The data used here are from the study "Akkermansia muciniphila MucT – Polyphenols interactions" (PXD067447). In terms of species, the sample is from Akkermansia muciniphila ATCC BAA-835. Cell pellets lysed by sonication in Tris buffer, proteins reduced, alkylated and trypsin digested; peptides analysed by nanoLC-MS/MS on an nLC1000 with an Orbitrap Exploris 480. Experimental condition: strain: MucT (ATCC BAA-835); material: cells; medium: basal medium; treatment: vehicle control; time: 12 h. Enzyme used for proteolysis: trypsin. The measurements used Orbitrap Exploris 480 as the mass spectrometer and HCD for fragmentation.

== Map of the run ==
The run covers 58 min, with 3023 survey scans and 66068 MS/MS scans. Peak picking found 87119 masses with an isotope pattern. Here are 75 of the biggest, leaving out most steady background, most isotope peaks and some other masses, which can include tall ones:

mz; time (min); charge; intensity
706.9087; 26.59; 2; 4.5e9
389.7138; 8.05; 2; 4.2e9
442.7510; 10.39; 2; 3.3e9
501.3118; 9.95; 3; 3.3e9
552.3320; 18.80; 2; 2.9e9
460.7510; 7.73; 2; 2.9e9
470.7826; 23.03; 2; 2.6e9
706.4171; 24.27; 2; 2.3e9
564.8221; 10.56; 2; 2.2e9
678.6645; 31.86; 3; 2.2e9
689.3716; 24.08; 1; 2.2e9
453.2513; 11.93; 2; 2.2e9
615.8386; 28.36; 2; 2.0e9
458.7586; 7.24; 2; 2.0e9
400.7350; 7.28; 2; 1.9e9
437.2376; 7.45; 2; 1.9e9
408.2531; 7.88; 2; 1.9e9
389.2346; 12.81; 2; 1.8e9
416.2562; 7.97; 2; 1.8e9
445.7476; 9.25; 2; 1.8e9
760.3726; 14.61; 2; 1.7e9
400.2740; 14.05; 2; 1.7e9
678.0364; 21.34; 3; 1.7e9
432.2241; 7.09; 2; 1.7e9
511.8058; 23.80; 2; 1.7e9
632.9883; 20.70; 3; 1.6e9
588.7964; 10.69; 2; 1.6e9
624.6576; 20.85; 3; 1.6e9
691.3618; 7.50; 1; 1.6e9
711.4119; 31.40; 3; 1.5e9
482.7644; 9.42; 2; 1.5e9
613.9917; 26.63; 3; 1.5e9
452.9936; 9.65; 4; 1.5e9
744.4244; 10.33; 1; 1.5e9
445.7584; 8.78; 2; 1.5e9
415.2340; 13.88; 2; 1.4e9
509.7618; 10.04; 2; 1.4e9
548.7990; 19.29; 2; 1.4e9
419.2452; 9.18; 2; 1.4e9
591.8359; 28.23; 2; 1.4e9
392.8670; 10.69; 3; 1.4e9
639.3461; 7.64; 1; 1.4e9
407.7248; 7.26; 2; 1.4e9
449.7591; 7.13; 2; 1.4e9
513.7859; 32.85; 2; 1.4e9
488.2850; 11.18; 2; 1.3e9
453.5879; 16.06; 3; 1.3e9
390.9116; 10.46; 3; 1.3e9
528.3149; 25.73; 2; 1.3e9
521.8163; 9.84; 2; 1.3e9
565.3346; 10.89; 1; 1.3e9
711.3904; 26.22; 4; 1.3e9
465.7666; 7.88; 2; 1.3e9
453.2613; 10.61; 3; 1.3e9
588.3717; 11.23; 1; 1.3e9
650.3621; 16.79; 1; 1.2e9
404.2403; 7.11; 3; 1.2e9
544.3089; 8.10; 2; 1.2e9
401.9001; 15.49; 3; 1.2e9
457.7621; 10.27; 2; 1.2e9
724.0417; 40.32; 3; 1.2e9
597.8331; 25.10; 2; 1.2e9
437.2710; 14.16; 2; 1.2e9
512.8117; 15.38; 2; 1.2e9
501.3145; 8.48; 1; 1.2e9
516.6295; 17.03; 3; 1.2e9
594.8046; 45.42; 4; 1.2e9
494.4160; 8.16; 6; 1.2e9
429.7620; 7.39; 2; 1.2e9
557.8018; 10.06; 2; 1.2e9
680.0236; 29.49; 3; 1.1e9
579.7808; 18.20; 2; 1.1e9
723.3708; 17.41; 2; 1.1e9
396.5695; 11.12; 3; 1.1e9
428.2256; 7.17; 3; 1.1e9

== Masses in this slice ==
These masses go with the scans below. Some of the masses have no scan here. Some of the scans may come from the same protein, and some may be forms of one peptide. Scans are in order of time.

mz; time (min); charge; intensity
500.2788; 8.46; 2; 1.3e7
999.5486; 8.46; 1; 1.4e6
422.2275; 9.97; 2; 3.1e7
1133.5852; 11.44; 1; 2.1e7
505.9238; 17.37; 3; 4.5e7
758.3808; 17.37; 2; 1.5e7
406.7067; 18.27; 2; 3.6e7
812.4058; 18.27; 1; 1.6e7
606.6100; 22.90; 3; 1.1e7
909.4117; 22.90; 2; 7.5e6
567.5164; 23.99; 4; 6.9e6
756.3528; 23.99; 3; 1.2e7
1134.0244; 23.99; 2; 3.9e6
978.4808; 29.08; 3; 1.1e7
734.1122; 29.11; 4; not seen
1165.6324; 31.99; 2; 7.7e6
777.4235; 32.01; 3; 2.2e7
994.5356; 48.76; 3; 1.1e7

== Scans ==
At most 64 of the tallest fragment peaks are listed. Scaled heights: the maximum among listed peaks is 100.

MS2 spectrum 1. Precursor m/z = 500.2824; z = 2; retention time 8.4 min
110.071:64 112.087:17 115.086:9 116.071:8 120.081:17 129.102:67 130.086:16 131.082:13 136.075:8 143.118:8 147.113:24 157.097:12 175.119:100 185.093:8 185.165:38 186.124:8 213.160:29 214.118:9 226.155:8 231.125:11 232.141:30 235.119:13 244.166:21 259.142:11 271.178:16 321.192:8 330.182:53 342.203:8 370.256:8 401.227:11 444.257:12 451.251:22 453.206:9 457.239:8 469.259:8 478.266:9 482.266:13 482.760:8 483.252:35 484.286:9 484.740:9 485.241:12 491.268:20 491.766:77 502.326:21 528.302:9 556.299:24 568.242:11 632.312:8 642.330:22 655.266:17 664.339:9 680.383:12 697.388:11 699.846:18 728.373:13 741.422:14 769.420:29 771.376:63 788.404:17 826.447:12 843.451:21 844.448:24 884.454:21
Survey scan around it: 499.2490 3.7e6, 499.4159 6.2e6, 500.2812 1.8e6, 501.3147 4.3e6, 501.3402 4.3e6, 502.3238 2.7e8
Suggested sequence: RYHVPATR
Chance of being right: 0.90
Alternatives: -
Source protein: Lipoprotein (Amuc_0074, B2ULD0)
Peaks accounted for:
y1	175.119
y4	444.257
y6	680.383
y7	843.451
b4	556.299
y2-17	259.142
y3-17	330.182
y4-17^2	214.118
a4	528.302
prec-18^2	491.268
prec-17^2	491.766
imm(H)	110.071
imm(R-17)	112.087
imm(Y)	136.075

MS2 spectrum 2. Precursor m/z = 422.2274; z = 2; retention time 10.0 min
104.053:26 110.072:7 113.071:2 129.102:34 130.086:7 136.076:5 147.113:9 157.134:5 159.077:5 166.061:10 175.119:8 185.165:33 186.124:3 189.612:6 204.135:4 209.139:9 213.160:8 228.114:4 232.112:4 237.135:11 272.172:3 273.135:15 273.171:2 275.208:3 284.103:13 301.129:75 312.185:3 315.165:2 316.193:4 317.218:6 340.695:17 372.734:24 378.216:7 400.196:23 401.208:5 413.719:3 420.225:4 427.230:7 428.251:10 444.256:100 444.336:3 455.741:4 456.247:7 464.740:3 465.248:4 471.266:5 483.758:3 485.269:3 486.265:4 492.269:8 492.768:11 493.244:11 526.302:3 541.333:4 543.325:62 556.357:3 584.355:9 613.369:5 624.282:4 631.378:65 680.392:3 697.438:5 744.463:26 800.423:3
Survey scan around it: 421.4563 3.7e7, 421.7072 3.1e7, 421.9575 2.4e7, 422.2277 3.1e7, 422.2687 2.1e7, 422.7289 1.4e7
Compared with scan 1, this peptide measures about 156.11 Da lighter. The peaks in common include that scan's y1 and y4. Moved by the same mass: that scan's b4 to 400.196 (b3 here).
Suggested sequence: YHVPATR
Chance of being right: 0.98
Alternatives: -
Source protein: Lipoprotein (Amuc_0074, B2ULD0)
Peaks accounted for:
y1	175.119
y4	444.256
y5	543.325
y6^2	340.695
b2	301.129
b3	400.196
y4-17	427.230
y5-17	526.302
a2	273.135
int(HV-28)	209.139
int(HV)	237.135
imm(H)	110.072
imm(Y)	136.076
Likely also present: ALRDKTDAGMMDCKK, 4+, precursor 421.46. Ions: y1 147.113, y2 275.208, y3 378.216, y4 493.244, b5 584.355, y5 624.282, b7 800.423

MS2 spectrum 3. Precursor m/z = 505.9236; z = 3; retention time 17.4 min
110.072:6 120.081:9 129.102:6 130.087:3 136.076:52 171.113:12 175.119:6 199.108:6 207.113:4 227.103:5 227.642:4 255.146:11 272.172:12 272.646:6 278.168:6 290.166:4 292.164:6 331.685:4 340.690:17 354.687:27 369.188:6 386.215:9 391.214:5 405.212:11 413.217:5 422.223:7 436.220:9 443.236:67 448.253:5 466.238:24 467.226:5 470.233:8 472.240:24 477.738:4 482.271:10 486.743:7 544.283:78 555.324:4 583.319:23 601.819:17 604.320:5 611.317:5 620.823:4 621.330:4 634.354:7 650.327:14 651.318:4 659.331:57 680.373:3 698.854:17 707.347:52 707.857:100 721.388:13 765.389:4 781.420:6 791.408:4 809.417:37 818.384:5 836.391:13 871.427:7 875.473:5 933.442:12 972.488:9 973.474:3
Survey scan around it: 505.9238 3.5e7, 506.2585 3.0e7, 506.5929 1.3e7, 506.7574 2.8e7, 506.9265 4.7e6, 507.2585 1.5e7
Suggested sequence: TPDRLPEYTGNPR
Chance of being right: 0.99
Alternatives: -
Source protein: Lipoprotein (Amuc_0074, B2ULD0)
Peaks accounted for:
y1	175.119
y2	272.172
y3	386.215
y4	443.236
y5	544.283
y5^2	272.646
y6	707.347
y7	836.391
y8	933.442
y8^2	467.226
y10^2	601.819
y11^2	659.331
y12^2	707.857
y12^3	472.240
b2	199.108
b4	470.233
b5	583.319
b5^2	292.164
b6	680.373
b6^2	340.690
b7	809.417
b7^2	405.212
b8	972.488
b8^2	486.743
y2-17	255.146
y3-17	369.188
y7-18	818.384
y11-18^2	650.327
y12-18^2	698.854
b6-18^2	331.685
b7-18	791.408
b8-18^2	477.738
a2	171.113
a5	555.324
a7	781.420
int(PE)	227.103
int(PDRL)	482.271
imm(Y)	136.076

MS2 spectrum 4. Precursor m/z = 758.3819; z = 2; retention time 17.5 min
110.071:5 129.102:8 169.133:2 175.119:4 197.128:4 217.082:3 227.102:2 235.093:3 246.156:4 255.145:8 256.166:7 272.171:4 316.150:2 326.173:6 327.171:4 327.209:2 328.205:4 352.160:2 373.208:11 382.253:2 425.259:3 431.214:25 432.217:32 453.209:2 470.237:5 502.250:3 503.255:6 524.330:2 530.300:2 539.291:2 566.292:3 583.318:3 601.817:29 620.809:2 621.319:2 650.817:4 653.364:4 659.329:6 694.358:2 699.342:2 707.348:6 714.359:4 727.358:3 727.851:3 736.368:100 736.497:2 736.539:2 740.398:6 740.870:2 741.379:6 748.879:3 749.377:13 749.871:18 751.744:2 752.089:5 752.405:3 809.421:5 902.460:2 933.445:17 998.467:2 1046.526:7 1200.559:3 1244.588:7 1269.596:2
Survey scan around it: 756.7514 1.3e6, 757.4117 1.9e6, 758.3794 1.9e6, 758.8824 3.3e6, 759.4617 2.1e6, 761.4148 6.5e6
The same neutral mass as scan 3, at another charge and at about the same time. The peaks in common include that scan's b5, b7, y1, y2, y6, y8, y10^2 and y11^2.
Suggested sequence: TPDRLPEYTGNPR
Chance of being right: 0.99
Alternatives: -
Source protein: Lipoprotein (Amuc_0074, B2ULD0)
Peaks accounted for:
y1	175.119
y2	272.171
y6	707.348
y8	933.445
y9	1046.526
y10^2	601.817
y11^2	659.329
b4	470.237
b5	583.318
b7	809.421
b11	1244.588
y2-17	255.145
y11-17^2	650.817
y12-17^2	699.342
b4-17	453.209
b5-17	566.292
prec-18^2	749.377
prec-17^2	749.871

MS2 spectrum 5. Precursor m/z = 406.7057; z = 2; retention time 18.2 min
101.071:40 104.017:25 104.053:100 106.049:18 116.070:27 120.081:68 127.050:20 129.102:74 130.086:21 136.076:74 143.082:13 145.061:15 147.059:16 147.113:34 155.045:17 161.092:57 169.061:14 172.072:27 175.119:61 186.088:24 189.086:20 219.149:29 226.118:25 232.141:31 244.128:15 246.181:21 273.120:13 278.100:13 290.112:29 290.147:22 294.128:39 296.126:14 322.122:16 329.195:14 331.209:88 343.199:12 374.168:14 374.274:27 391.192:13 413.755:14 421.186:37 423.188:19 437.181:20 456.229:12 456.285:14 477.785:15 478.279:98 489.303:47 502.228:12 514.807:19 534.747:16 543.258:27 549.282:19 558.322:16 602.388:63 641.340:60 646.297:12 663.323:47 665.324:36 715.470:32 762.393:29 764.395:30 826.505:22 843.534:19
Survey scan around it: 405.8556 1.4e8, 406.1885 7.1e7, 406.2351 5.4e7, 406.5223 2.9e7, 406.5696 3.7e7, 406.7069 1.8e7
Suggested sequence: GNYFVGR
Chance of being right: 0.99
Alternatives: -
Source protein: Lipoprotein (Amuc_0074, B2ULD0)
Peaks accounted for:
y1	175.119
y2	232.141
y3	331.209
y4	478.279
y5	641.340
b2	172.072
b2-17	155.045
imm(F)	120.081
imm(Y)	136.076
Likely also present: TSGQQLLDKVK, 3+, precursor 406.23. Ions: y1 147.113, b2 189.086, y2 246.181, b4 374.168, y3 374.274, y4 489.303, b5 502.228, y5 602.388, y6 715.470, y7 843.534

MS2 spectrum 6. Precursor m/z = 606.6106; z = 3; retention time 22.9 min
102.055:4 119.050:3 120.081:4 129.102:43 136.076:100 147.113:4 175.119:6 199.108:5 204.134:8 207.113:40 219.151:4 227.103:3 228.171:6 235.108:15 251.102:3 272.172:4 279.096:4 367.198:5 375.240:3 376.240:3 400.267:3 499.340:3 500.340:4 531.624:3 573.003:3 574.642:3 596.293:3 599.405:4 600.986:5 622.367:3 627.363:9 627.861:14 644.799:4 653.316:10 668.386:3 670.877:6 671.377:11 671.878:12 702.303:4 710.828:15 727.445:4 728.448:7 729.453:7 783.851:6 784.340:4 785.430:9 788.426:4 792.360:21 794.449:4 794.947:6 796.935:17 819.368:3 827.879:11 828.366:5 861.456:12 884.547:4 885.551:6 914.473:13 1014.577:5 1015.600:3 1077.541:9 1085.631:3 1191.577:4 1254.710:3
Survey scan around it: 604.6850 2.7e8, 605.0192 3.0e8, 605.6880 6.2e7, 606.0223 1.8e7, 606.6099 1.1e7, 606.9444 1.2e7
Suggested sequence: YAYDNNYEYRVYGK
Chance of being right: 0.99
Alternatives: -
Source protein: Lipoprotein (Amuc_0074, B2ULD0)
Peaks accounted for:
y1	147.113
y2	204.134
y3	367.198
y5	622.367
y6	785.430
y7	914.473
y8	1077.541
y9	1191.577
y9^2	596.293
y10^2	653.316
y11^2	710.828
y12^2	792.360
y13^2	827.879
b2	235.108
y1-18	129.102
y10-17^2	644.799
y12-17^2	783.851
y13-17^2	819.368
a2	207.113
int(YD-28)	251.102
int(YD)	279.096
imm(E)	102.055
imm(Y)	136.076

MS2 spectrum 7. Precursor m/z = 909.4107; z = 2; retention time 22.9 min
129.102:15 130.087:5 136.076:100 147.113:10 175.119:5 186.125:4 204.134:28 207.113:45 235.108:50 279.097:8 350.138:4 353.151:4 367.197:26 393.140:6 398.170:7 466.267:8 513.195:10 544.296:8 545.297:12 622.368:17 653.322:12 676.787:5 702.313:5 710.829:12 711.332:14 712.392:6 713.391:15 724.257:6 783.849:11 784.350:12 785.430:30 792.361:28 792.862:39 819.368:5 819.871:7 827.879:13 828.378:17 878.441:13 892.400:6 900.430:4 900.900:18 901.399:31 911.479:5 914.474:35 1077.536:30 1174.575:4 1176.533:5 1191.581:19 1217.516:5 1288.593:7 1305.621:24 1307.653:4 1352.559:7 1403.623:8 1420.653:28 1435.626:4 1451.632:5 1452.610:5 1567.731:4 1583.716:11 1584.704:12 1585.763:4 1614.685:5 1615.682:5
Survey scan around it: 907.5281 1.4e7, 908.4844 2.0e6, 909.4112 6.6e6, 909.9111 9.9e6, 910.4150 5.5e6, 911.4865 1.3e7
The same neutral mass as scan 6, in a different charge state and at about the same time. Shared peaks include scan 6's y6, y7, y8, y9, y10^2, y11^2, y12^2 and y13^2.
Suggested sequence: YAYDNNYEYRVYGK
Chance of being right: 0.99
Alternatives: -
Source protein: Lipoprotein (Amuc_0074, B2ULD0)
Peaks accounted for:
y1	147.113
y2	204.134
y3	367.197
y4	466.267
y5	622.368
y6	785.430
y7	914.474
y8	1077.536
y9	1191.581
y10	1305.621
y10^2	653.322
y11	1420.653
y11^2	710.829
y12	1583.716
y12^2	792.361
y13^2	827.879
b2	235.108
b3	398.170
b4	513.195
b10	1352.559
b10^2	676.787
b11	1451.632
b12	1614.685
y1-18	129.102
y1-17	130.087
y2-18	186.125
y10-17	1288.593
y11-17	1403.623
y11-17^2	702.313
y12-17^2	783.849
y13-17^2	819.368
b6-17	724.257
a2	207.113
prec-17^2	900.900
int(YD)	279.097
int(YDN)	393.140
imm(Y)	136.076
y11^2 iso1	711.332
y12-17^2 iso1	784.350
y12^2 iso1	792.862
y13-17^2 iso1	819.871
y13^2 iso1	828.378
prec-17^2 iso1	901.399
b12 iso1	1615.682

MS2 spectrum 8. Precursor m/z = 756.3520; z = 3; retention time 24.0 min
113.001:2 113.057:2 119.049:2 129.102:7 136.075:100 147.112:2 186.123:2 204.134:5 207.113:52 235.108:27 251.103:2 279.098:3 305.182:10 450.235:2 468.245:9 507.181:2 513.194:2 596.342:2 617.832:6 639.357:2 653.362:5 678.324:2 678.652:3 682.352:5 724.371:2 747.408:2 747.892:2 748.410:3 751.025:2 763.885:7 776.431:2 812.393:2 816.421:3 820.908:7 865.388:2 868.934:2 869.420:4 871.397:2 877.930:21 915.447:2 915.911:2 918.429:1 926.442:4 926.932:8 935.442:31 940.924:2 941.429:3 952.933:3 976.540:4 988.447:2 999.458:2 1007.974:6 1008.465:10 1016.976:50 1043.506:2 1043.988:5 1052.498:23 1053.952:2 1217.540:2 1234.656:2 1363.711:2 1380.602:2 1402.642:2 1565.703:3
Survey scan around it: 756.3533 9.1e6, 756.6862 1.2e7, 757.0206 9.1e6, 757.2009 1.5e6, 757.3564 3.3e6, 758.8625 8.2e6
Against scan 6, this peptide measures about 449.22 Da heavier. Shared peaks include scan 6's b2, y1 and y2. Moved by the same mass, divided by the ion's charge: scan 6's y3 to 816.421 (y7 here), y6 to 1234.656 (y10 here), y7 to 1363.711 (y11 here), y9^2 to 820.908 (y13^2 here), y10^2 to 877.930 (y14^2 here).
Suggested sequence: YAYDNNYEYRVYGKYTGK
Chance of being right: 0.99
Alternatives: -
Source protein: Lipoprotein (Amuc_0074, B2ULD0)
Peaks accounted for:
y1	147.112
y2	204.134
y3	305.182
y4	468.245
y5	596.342
y6	653.362
y7	816.421
y10	1234.656
y10^2	617.832
y11	1363.711
y11^2	682.352
y12^2	763.885
y13^2	820.908
y14^2	877.930
y15^2	935.442
y16^2	1016.976
y17^2	1052.498
b2	235.108
b4	513.194
y1-18	129.102
y2-18	186.123
y4-18	450.235
y13-17^2	812.393
y14-17^2	869.420
y15-18^2	926.442
y15-17^2	926.932
y16-18^2	1007.974
y16-17^2	1008.465
y17-17^2	1043.988
a2	207.113
int(YD-28)	251.103
int(YD)	279.098
int(YDNN)	507.181
imm(Y)	136.075

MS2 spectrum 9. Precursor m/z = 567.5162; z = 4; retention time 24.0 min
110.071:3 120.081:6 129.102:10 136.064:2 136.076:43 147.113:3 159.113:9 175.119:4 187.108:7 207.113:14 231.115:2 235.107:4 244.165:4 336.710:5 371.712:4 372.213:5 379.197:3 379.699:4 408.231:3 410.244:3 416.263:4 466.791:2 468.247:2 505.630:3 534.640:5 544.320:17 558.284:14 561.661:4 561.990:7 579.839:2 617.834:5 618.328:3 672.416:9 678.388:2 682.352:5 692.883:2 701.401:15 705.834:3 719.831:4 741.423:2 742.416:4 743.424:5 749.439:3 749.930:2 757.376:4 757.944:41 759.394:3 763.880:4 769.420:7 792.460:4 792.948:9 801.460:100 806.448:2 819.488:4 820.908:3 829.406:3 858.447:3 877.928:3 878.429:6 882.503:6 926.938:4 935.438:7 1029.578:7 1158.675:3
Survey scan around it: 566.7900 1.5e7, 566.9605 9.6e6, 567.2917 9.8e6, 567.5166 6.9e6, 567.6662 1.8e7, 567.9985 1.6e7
The same neutral mass as scan 8, in a different charge state and at about the same time. Shared peaks include that scan's y1, y4, y10^2, y11^2, y12^2, y13^2, y14^2 and y15^2.
Suggested sequence: YAYDNNYEYRVYGKYTGK
Chance of being right: 0.99
Alternatives: -
Source protein: Lipoprotein (Amuc_0074, B2ULD0)
Peaks accounted for:
y1	147.113
y4	468.247
y10^2	617.834
y11^2	682.352
y12^2	763.880
y13^2	820.908
y14^2	877.928
y15^2	935.438
b2	235.107
y1-18	129.102
y2-17	187.108
y15-17^2	926.938
a2	207.113
imm(Y)	136.076
y14^2 iso1	878.429
Likely also present: VSLSRPELFKQQLR, 3+, precursor 567.67. Ions: y1 175.119, y3 416.263, y4 544.320, y5 672.416, b7 769.420, b8 882.503, b9 1029.578

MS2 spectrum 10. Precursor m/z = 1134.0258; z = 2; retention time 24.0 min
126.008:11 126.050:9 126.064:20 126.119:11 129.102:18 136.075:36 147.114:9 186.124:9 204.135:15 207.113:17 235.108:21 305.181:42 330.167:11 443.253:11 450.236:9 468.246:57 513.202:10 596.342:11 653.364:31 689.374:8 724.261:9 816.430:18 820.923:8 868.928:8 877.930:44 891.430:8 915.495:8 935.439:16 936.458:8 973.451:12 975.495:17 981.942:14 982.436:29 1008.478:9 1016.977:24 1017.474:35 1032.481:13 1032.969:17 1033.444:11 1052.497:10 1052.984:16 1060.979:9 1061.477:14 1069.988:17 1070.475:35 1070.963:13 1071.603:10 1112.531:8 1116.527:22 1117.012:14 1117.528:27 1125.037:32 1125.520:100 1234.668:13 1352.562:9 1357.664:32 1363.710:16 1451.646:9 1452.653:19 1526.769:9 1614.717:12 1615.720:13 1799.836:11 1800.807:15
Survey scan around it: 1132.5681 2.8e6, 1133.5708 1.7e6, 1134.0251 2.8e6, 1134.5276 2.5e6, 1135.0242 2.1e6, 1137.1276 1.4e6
Same neutral mass as scan 9, in a different charge state and at about the same time. Recurring here: scan 9's b2, y1, y4, y13^2, y14^2 and y15^2.
Suggested sequence: YAYDNNYEYRVYGKYTGK
Chance of being right: 0.99
Alternatives: -
Source protein: Lipoprotein (Amuc_0074, B2ULD0)
Peaks accounted for:
y1	147.114
y2	204.135
y3	305.181
y4	468.246
y5	596.342
y6	653.364
y7	816.430
y8	915.495
y9	1071.603
y10	1234.668
y11	1363.710
y12	1526.769
y13^2	820.923
y14^2	877.930
y15^2	935.439
y16^2	1016.977
y17^2	1052.497
b2	235.108
b4	513.202
b10	1352.562
b11	1451.646
b12	1614.717
b14	1799.836
b15^2	981.942
b16^2	1032.481
b17^2	1060.979
y1-18	129.102
y2-18	186.124
y4-18	450.236
y14-18^2	868.928
y16-17^2	1008.478
b6-17	724.261
a2	207.113
prec-18^2	1125.037
prec-17^2	1125.520
imm(Y)	136.075
b15^2 iso1	982.436
y16^2 iso1	1017.474
b17^2 iso1	1061.477
b12 iso1	1615.720

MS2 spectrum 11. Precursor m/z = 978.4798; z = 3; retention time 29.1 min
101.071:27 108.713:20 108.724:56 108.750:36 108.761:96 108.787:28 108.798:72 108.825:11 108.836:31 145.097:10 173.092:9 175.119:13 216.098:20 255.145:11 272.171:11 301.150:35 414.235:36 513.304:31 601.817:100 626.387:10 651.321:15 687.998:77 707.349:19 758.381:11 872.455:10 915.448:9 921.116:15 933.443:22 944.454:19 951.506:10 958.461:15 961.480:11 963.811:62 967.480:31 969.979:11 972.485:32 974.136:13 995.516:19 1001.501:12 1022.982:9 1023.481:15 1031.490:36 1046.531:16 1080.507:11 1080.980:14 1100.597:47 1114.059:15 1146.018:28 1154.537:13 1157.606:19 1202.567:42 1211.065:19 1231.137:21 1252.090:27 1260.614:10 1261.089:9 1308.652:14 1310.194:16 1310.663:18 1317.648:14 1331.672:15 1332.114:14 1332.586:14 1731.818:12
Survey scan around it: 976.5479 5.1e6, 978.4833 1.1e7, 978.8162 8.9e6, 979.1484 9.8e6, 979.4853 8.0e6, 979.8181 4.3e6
Compared with scan 4, the neutral mass is about 1417.67 Da heavier. The peaks in common include that scan's y1, y2, y6, y8, y9 and y10^2.
Suggested sequence: TAQLVIMDESACRTPDRLPEYTGNPR
Chance of being right: 0.99
Alternatives: -
Source protein: Lipoprotein (Amuc_0074, B2ULD0)
Peaks accounted for:
y1	175.119
y2	272.171
y6	707.349
y8	933.443
y9	1046.531
y10^2	601.817
y11	1317.648
y13^2	758.381
y18^2	1031.490
y20^2	1154.537
y21^2	1211.065
y22^2	1260.614
y24^3	921.116
b2	173.092
b3	301.150
b4	414.235
b5	513.304
b6	626.387
b8	872.455
b9	1001.501
b16	1731.818
b17^2	944.454
b20^2	1114.059
y2-17	255.145
y17-17^2	958.461
y18-17^2	1022.982
y19-17^2	1080.507
y20-17^2	1146.018
y21-17^2	1202.567
y22-17^2	1252.090
a2	145.097
prec-18^3	972.485
imm(Q)	101.071
y18-17^2 iso1	1023.481

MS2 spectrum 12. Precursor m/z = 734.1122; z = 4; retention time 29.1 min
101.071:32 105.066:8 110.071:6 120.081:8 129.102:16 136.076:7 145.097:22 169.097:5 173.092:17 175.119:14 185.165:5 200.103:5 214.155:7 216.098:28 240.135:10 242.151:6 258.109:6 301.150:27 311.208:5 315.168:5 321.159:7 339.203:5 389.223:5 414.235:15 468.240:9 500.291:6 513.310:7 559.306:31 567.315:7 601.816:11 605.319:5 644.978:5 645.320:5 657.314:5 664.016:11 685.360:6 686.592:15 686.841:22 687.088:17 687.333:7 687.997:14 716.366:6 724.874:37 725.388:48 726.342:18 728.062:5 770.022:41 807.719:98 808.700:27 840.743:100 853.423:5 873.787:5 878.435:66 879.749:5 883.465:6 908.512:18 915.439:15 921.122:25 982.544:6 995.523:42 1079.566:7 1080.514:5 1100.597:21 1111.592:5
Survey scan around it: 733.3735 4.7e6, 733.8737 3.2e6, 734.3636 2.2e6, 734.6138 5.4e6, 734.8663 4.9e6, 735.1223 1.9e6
The same neutral mass as scan 11, at another charge and at about the same time. Recurring here: scan 11's b2, b3, b4, b5, y1, y10^2 and y24^3.
Suggested sequence: TAQLVIMDESACRTPDRLPEYTGNPR
Chance of being right: 0.90
Alternatives: -
Source protein: Lipoprotein (Amuc_0074, B2ULD0)
Peaks accounted for:
y1	175.119
y10^2	601.816
y17^3	644.978
y18^3	687.997
y19^3	726.342
y20^3	770.022
y21^3	807.719
y22^3	840.743
y23^3	878.435
y24^3	921.122
b2	173.092
b3	301.150
b4	414.235
b5	513.310
y8-18	915.439
a2	145.097
int(AQ)	200.103
int(QL-28)	214.155
int(QL)	242.151
imm(Q)	101.071
imm(Y)	136.076

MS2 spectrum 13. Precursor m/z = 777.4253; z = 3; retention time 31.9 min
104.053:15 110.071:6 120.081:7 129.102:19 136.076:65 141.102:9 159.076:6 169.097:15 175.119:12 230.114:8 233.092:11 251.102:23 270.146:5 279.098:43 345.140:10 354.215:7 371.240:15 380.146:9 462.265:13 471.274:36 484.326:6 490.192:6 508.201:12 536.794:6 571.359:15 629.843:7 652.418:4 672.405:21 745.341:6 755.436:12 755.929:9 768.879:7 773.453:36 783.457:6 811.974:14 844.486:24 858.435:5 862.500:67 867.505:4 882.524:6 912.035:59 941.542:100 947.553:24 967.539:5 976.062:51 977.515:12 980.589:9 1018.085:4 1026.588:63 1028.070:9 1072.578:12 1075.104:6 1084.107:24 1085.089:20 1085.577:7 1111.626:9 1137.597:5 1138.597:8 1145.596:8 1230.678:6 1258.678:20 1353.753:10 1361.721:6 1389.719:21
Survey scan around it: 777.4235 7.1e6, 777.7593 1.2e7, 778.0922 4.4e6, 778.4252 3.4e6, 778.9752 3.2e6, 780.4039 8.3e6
Suggested sequence: YDTGAVTLRPAIMPATTSLPVR
Chance of being right: 0.99
Alternatives: -
Source protein: Lipoprotein (Amuc_0074, B2ULD0)
Peaks accounted for:
y1	175.119
y3	371.240
y4	484.326
y5	571.359
y6	672.405
y7	773.453
y8	844.486
y9	941.542
y9^2	471.274
y10	1072.578
y10^2	536.794
y13	1353.753
y14^2	755.436
y15^2	811.974
y16^2	862.500
y17^2	912.035
y18^2	947.553
y19^2	976.062
y20^2	1026.588
y21^2	1084.107
b2	279.098
b3	380.146
b5	508.201
b11	1145.596
b12	1258.678
b12^2	629.843
b13	1389.719
y3-17	354.215
y9-18^2	462.265
y21-18^2	1075.104
b5-18	490.192
a2	251.102
a12	1230.678
a13	1361.721
int(PA-28)	141.102
int(TG)	159.076
int(PA)	169.097
int(TGA)	230.114
int(PAT)	270.146
int(DTGA)	345.140
imm(M)	104.053
imm(Y)	136.076

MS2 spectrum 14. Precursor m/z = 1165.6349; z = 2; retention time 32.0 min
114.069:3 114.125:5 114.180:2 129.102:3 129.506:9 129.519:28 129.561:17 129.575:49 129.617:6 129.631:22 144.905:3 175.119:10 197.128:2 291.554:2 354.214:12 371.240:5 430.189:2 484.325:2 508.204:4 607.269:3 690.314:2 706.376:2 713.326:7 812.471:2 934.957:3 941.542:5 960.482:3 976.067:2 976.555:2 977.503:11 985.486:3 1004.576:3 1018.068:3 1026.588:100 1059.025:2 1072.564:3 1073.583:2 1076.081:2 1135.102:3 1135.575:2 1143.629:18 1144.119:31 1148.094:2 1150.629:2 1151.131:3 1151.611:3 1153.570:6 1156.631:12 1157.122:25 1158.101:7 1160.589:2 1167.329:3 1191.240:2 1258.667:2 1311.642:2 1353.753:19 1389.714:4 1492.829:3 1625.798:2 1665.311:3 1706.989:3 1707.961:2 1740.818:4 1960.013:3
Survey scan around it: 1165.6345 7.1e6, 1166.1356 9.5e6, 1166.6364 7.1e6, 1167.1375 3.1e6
The same neutral mass as scan 13, at another charge and at about the same time. Shared peaks include that scan's b13, y1, y3, y4, y9, y13, y19^2 and y20^2.
Suggested sequence: YDTGAVTLRPAIMPATTSLPVR
Chance of being right: 0.90
Alternatives: -
Source protein: Lipoprotein (Amuc_0074, B2ULD0)
Peaks accounted for:
y1	175.119
y3	371.240
y4	484.325
y9	941.542
y13	1353.753
y19^2	976.067
y20^2	1026.588
b5	508.204
b6	607.269
b9	977.503
b12	1258.667
b13	1389.714
b19	1960.013
y3-17	354.214
y14-17	1492.829
y20-17^2	1018.068
b7-18	690.314
b9-17	960.482
prec-18^2	1156.631
prec-17^2	1157.122
int(PV)	197.128

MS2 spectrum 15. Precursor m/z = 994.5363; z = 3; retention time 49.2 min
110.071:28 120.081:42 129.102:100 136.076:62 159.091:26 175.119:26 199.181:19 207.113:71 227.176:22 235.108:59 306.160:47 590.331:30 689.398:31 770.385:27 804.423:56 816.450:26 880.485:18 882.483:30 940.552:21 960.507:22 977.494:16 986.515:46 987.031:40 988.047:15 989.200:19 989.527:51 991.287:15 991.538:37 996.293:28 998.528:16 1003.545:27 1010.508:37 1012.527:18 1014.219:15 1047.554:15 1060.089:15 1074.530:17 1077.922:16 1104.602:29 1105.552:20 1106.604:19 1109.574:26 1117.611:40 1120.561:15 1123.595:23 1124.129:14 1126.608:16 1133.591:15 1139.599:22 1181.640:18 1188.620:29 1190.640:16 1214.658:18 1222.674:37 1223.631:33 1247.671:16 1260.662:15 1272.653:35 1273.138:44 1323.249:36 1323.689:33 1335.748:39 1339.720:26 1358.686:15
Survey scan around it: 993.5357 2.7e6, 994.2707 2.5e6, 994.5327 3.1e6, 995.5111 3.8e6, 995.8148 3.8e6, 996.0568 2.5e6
Suggested sequence: unknown

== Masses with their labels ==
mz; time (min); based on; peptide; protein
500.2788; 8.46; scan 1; RYHVPATR; Lipoprotein (B2ULD0)
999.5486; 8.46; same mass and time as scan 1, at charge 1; RYHVPATR; Lipoprotein (B2ULD0)
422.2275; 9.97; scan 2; YHVPATR; Lipoprotein (B2ULD0)
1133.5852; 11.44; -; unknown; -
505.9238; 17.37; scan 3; TPDRLPEYTGNPR; Lipoprotein (B2ULD0)
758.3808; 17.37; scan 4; TPDRLPEYTGNPR; Lipoprotein (B2ULD0)
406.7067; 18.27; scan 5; GNYFVGR; Lipoprotein (B2ULD0)
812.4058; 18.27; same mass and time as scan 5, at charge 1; GNYFVGR; Lipoprotein (B2ULD0)
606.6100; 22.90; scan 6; YAYDNNYEYRVYGK; Lipoprotein (B2ULD0)
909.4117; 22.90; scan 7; YAYDNNYEYRVYGK; Lipoprotein (B2ULD0)
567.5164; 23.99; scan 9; YAYDNNYEYRVYGKYTGK; Lipoprotein (B2ULD0)
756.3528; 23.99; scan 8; YAYDNNYEYRVYGKYTGK; Lipoprotein (B2ULD0)
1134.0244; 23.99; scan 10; YAYDNNYEYRVYGKYTGK; Lipoprotein (B2ULD0)
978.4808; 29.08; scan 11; TAQLVIMDESACRTPDRLPEYTGNPR; Lipoprotein (B2ULD0)
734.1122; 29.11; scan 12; TAQLVIMDESACRTPDRLPEYTGNPR; Lipoprotein (B2ULD0)
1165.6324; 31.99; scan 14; YDTGAVTLRPAIMPATTSLPVR; Lipoprotein (B2ULD0)
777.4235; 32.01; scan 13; YDTGAVTLRPAIMPATTSLPVR; Lipoprotein (B2ULD0)
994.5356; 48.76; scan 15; unknown; -

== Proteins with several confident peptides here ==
- Scans 1, 2, 3, 4, 5, 6, 7, 8, 9, 10, 11, 12, 13 and 14: 8 peptides of Lipoprotein (Amuc_0074, B2ULD0). These scans cover residues 43-57, 71-114 and 150-171 of its 171 residues.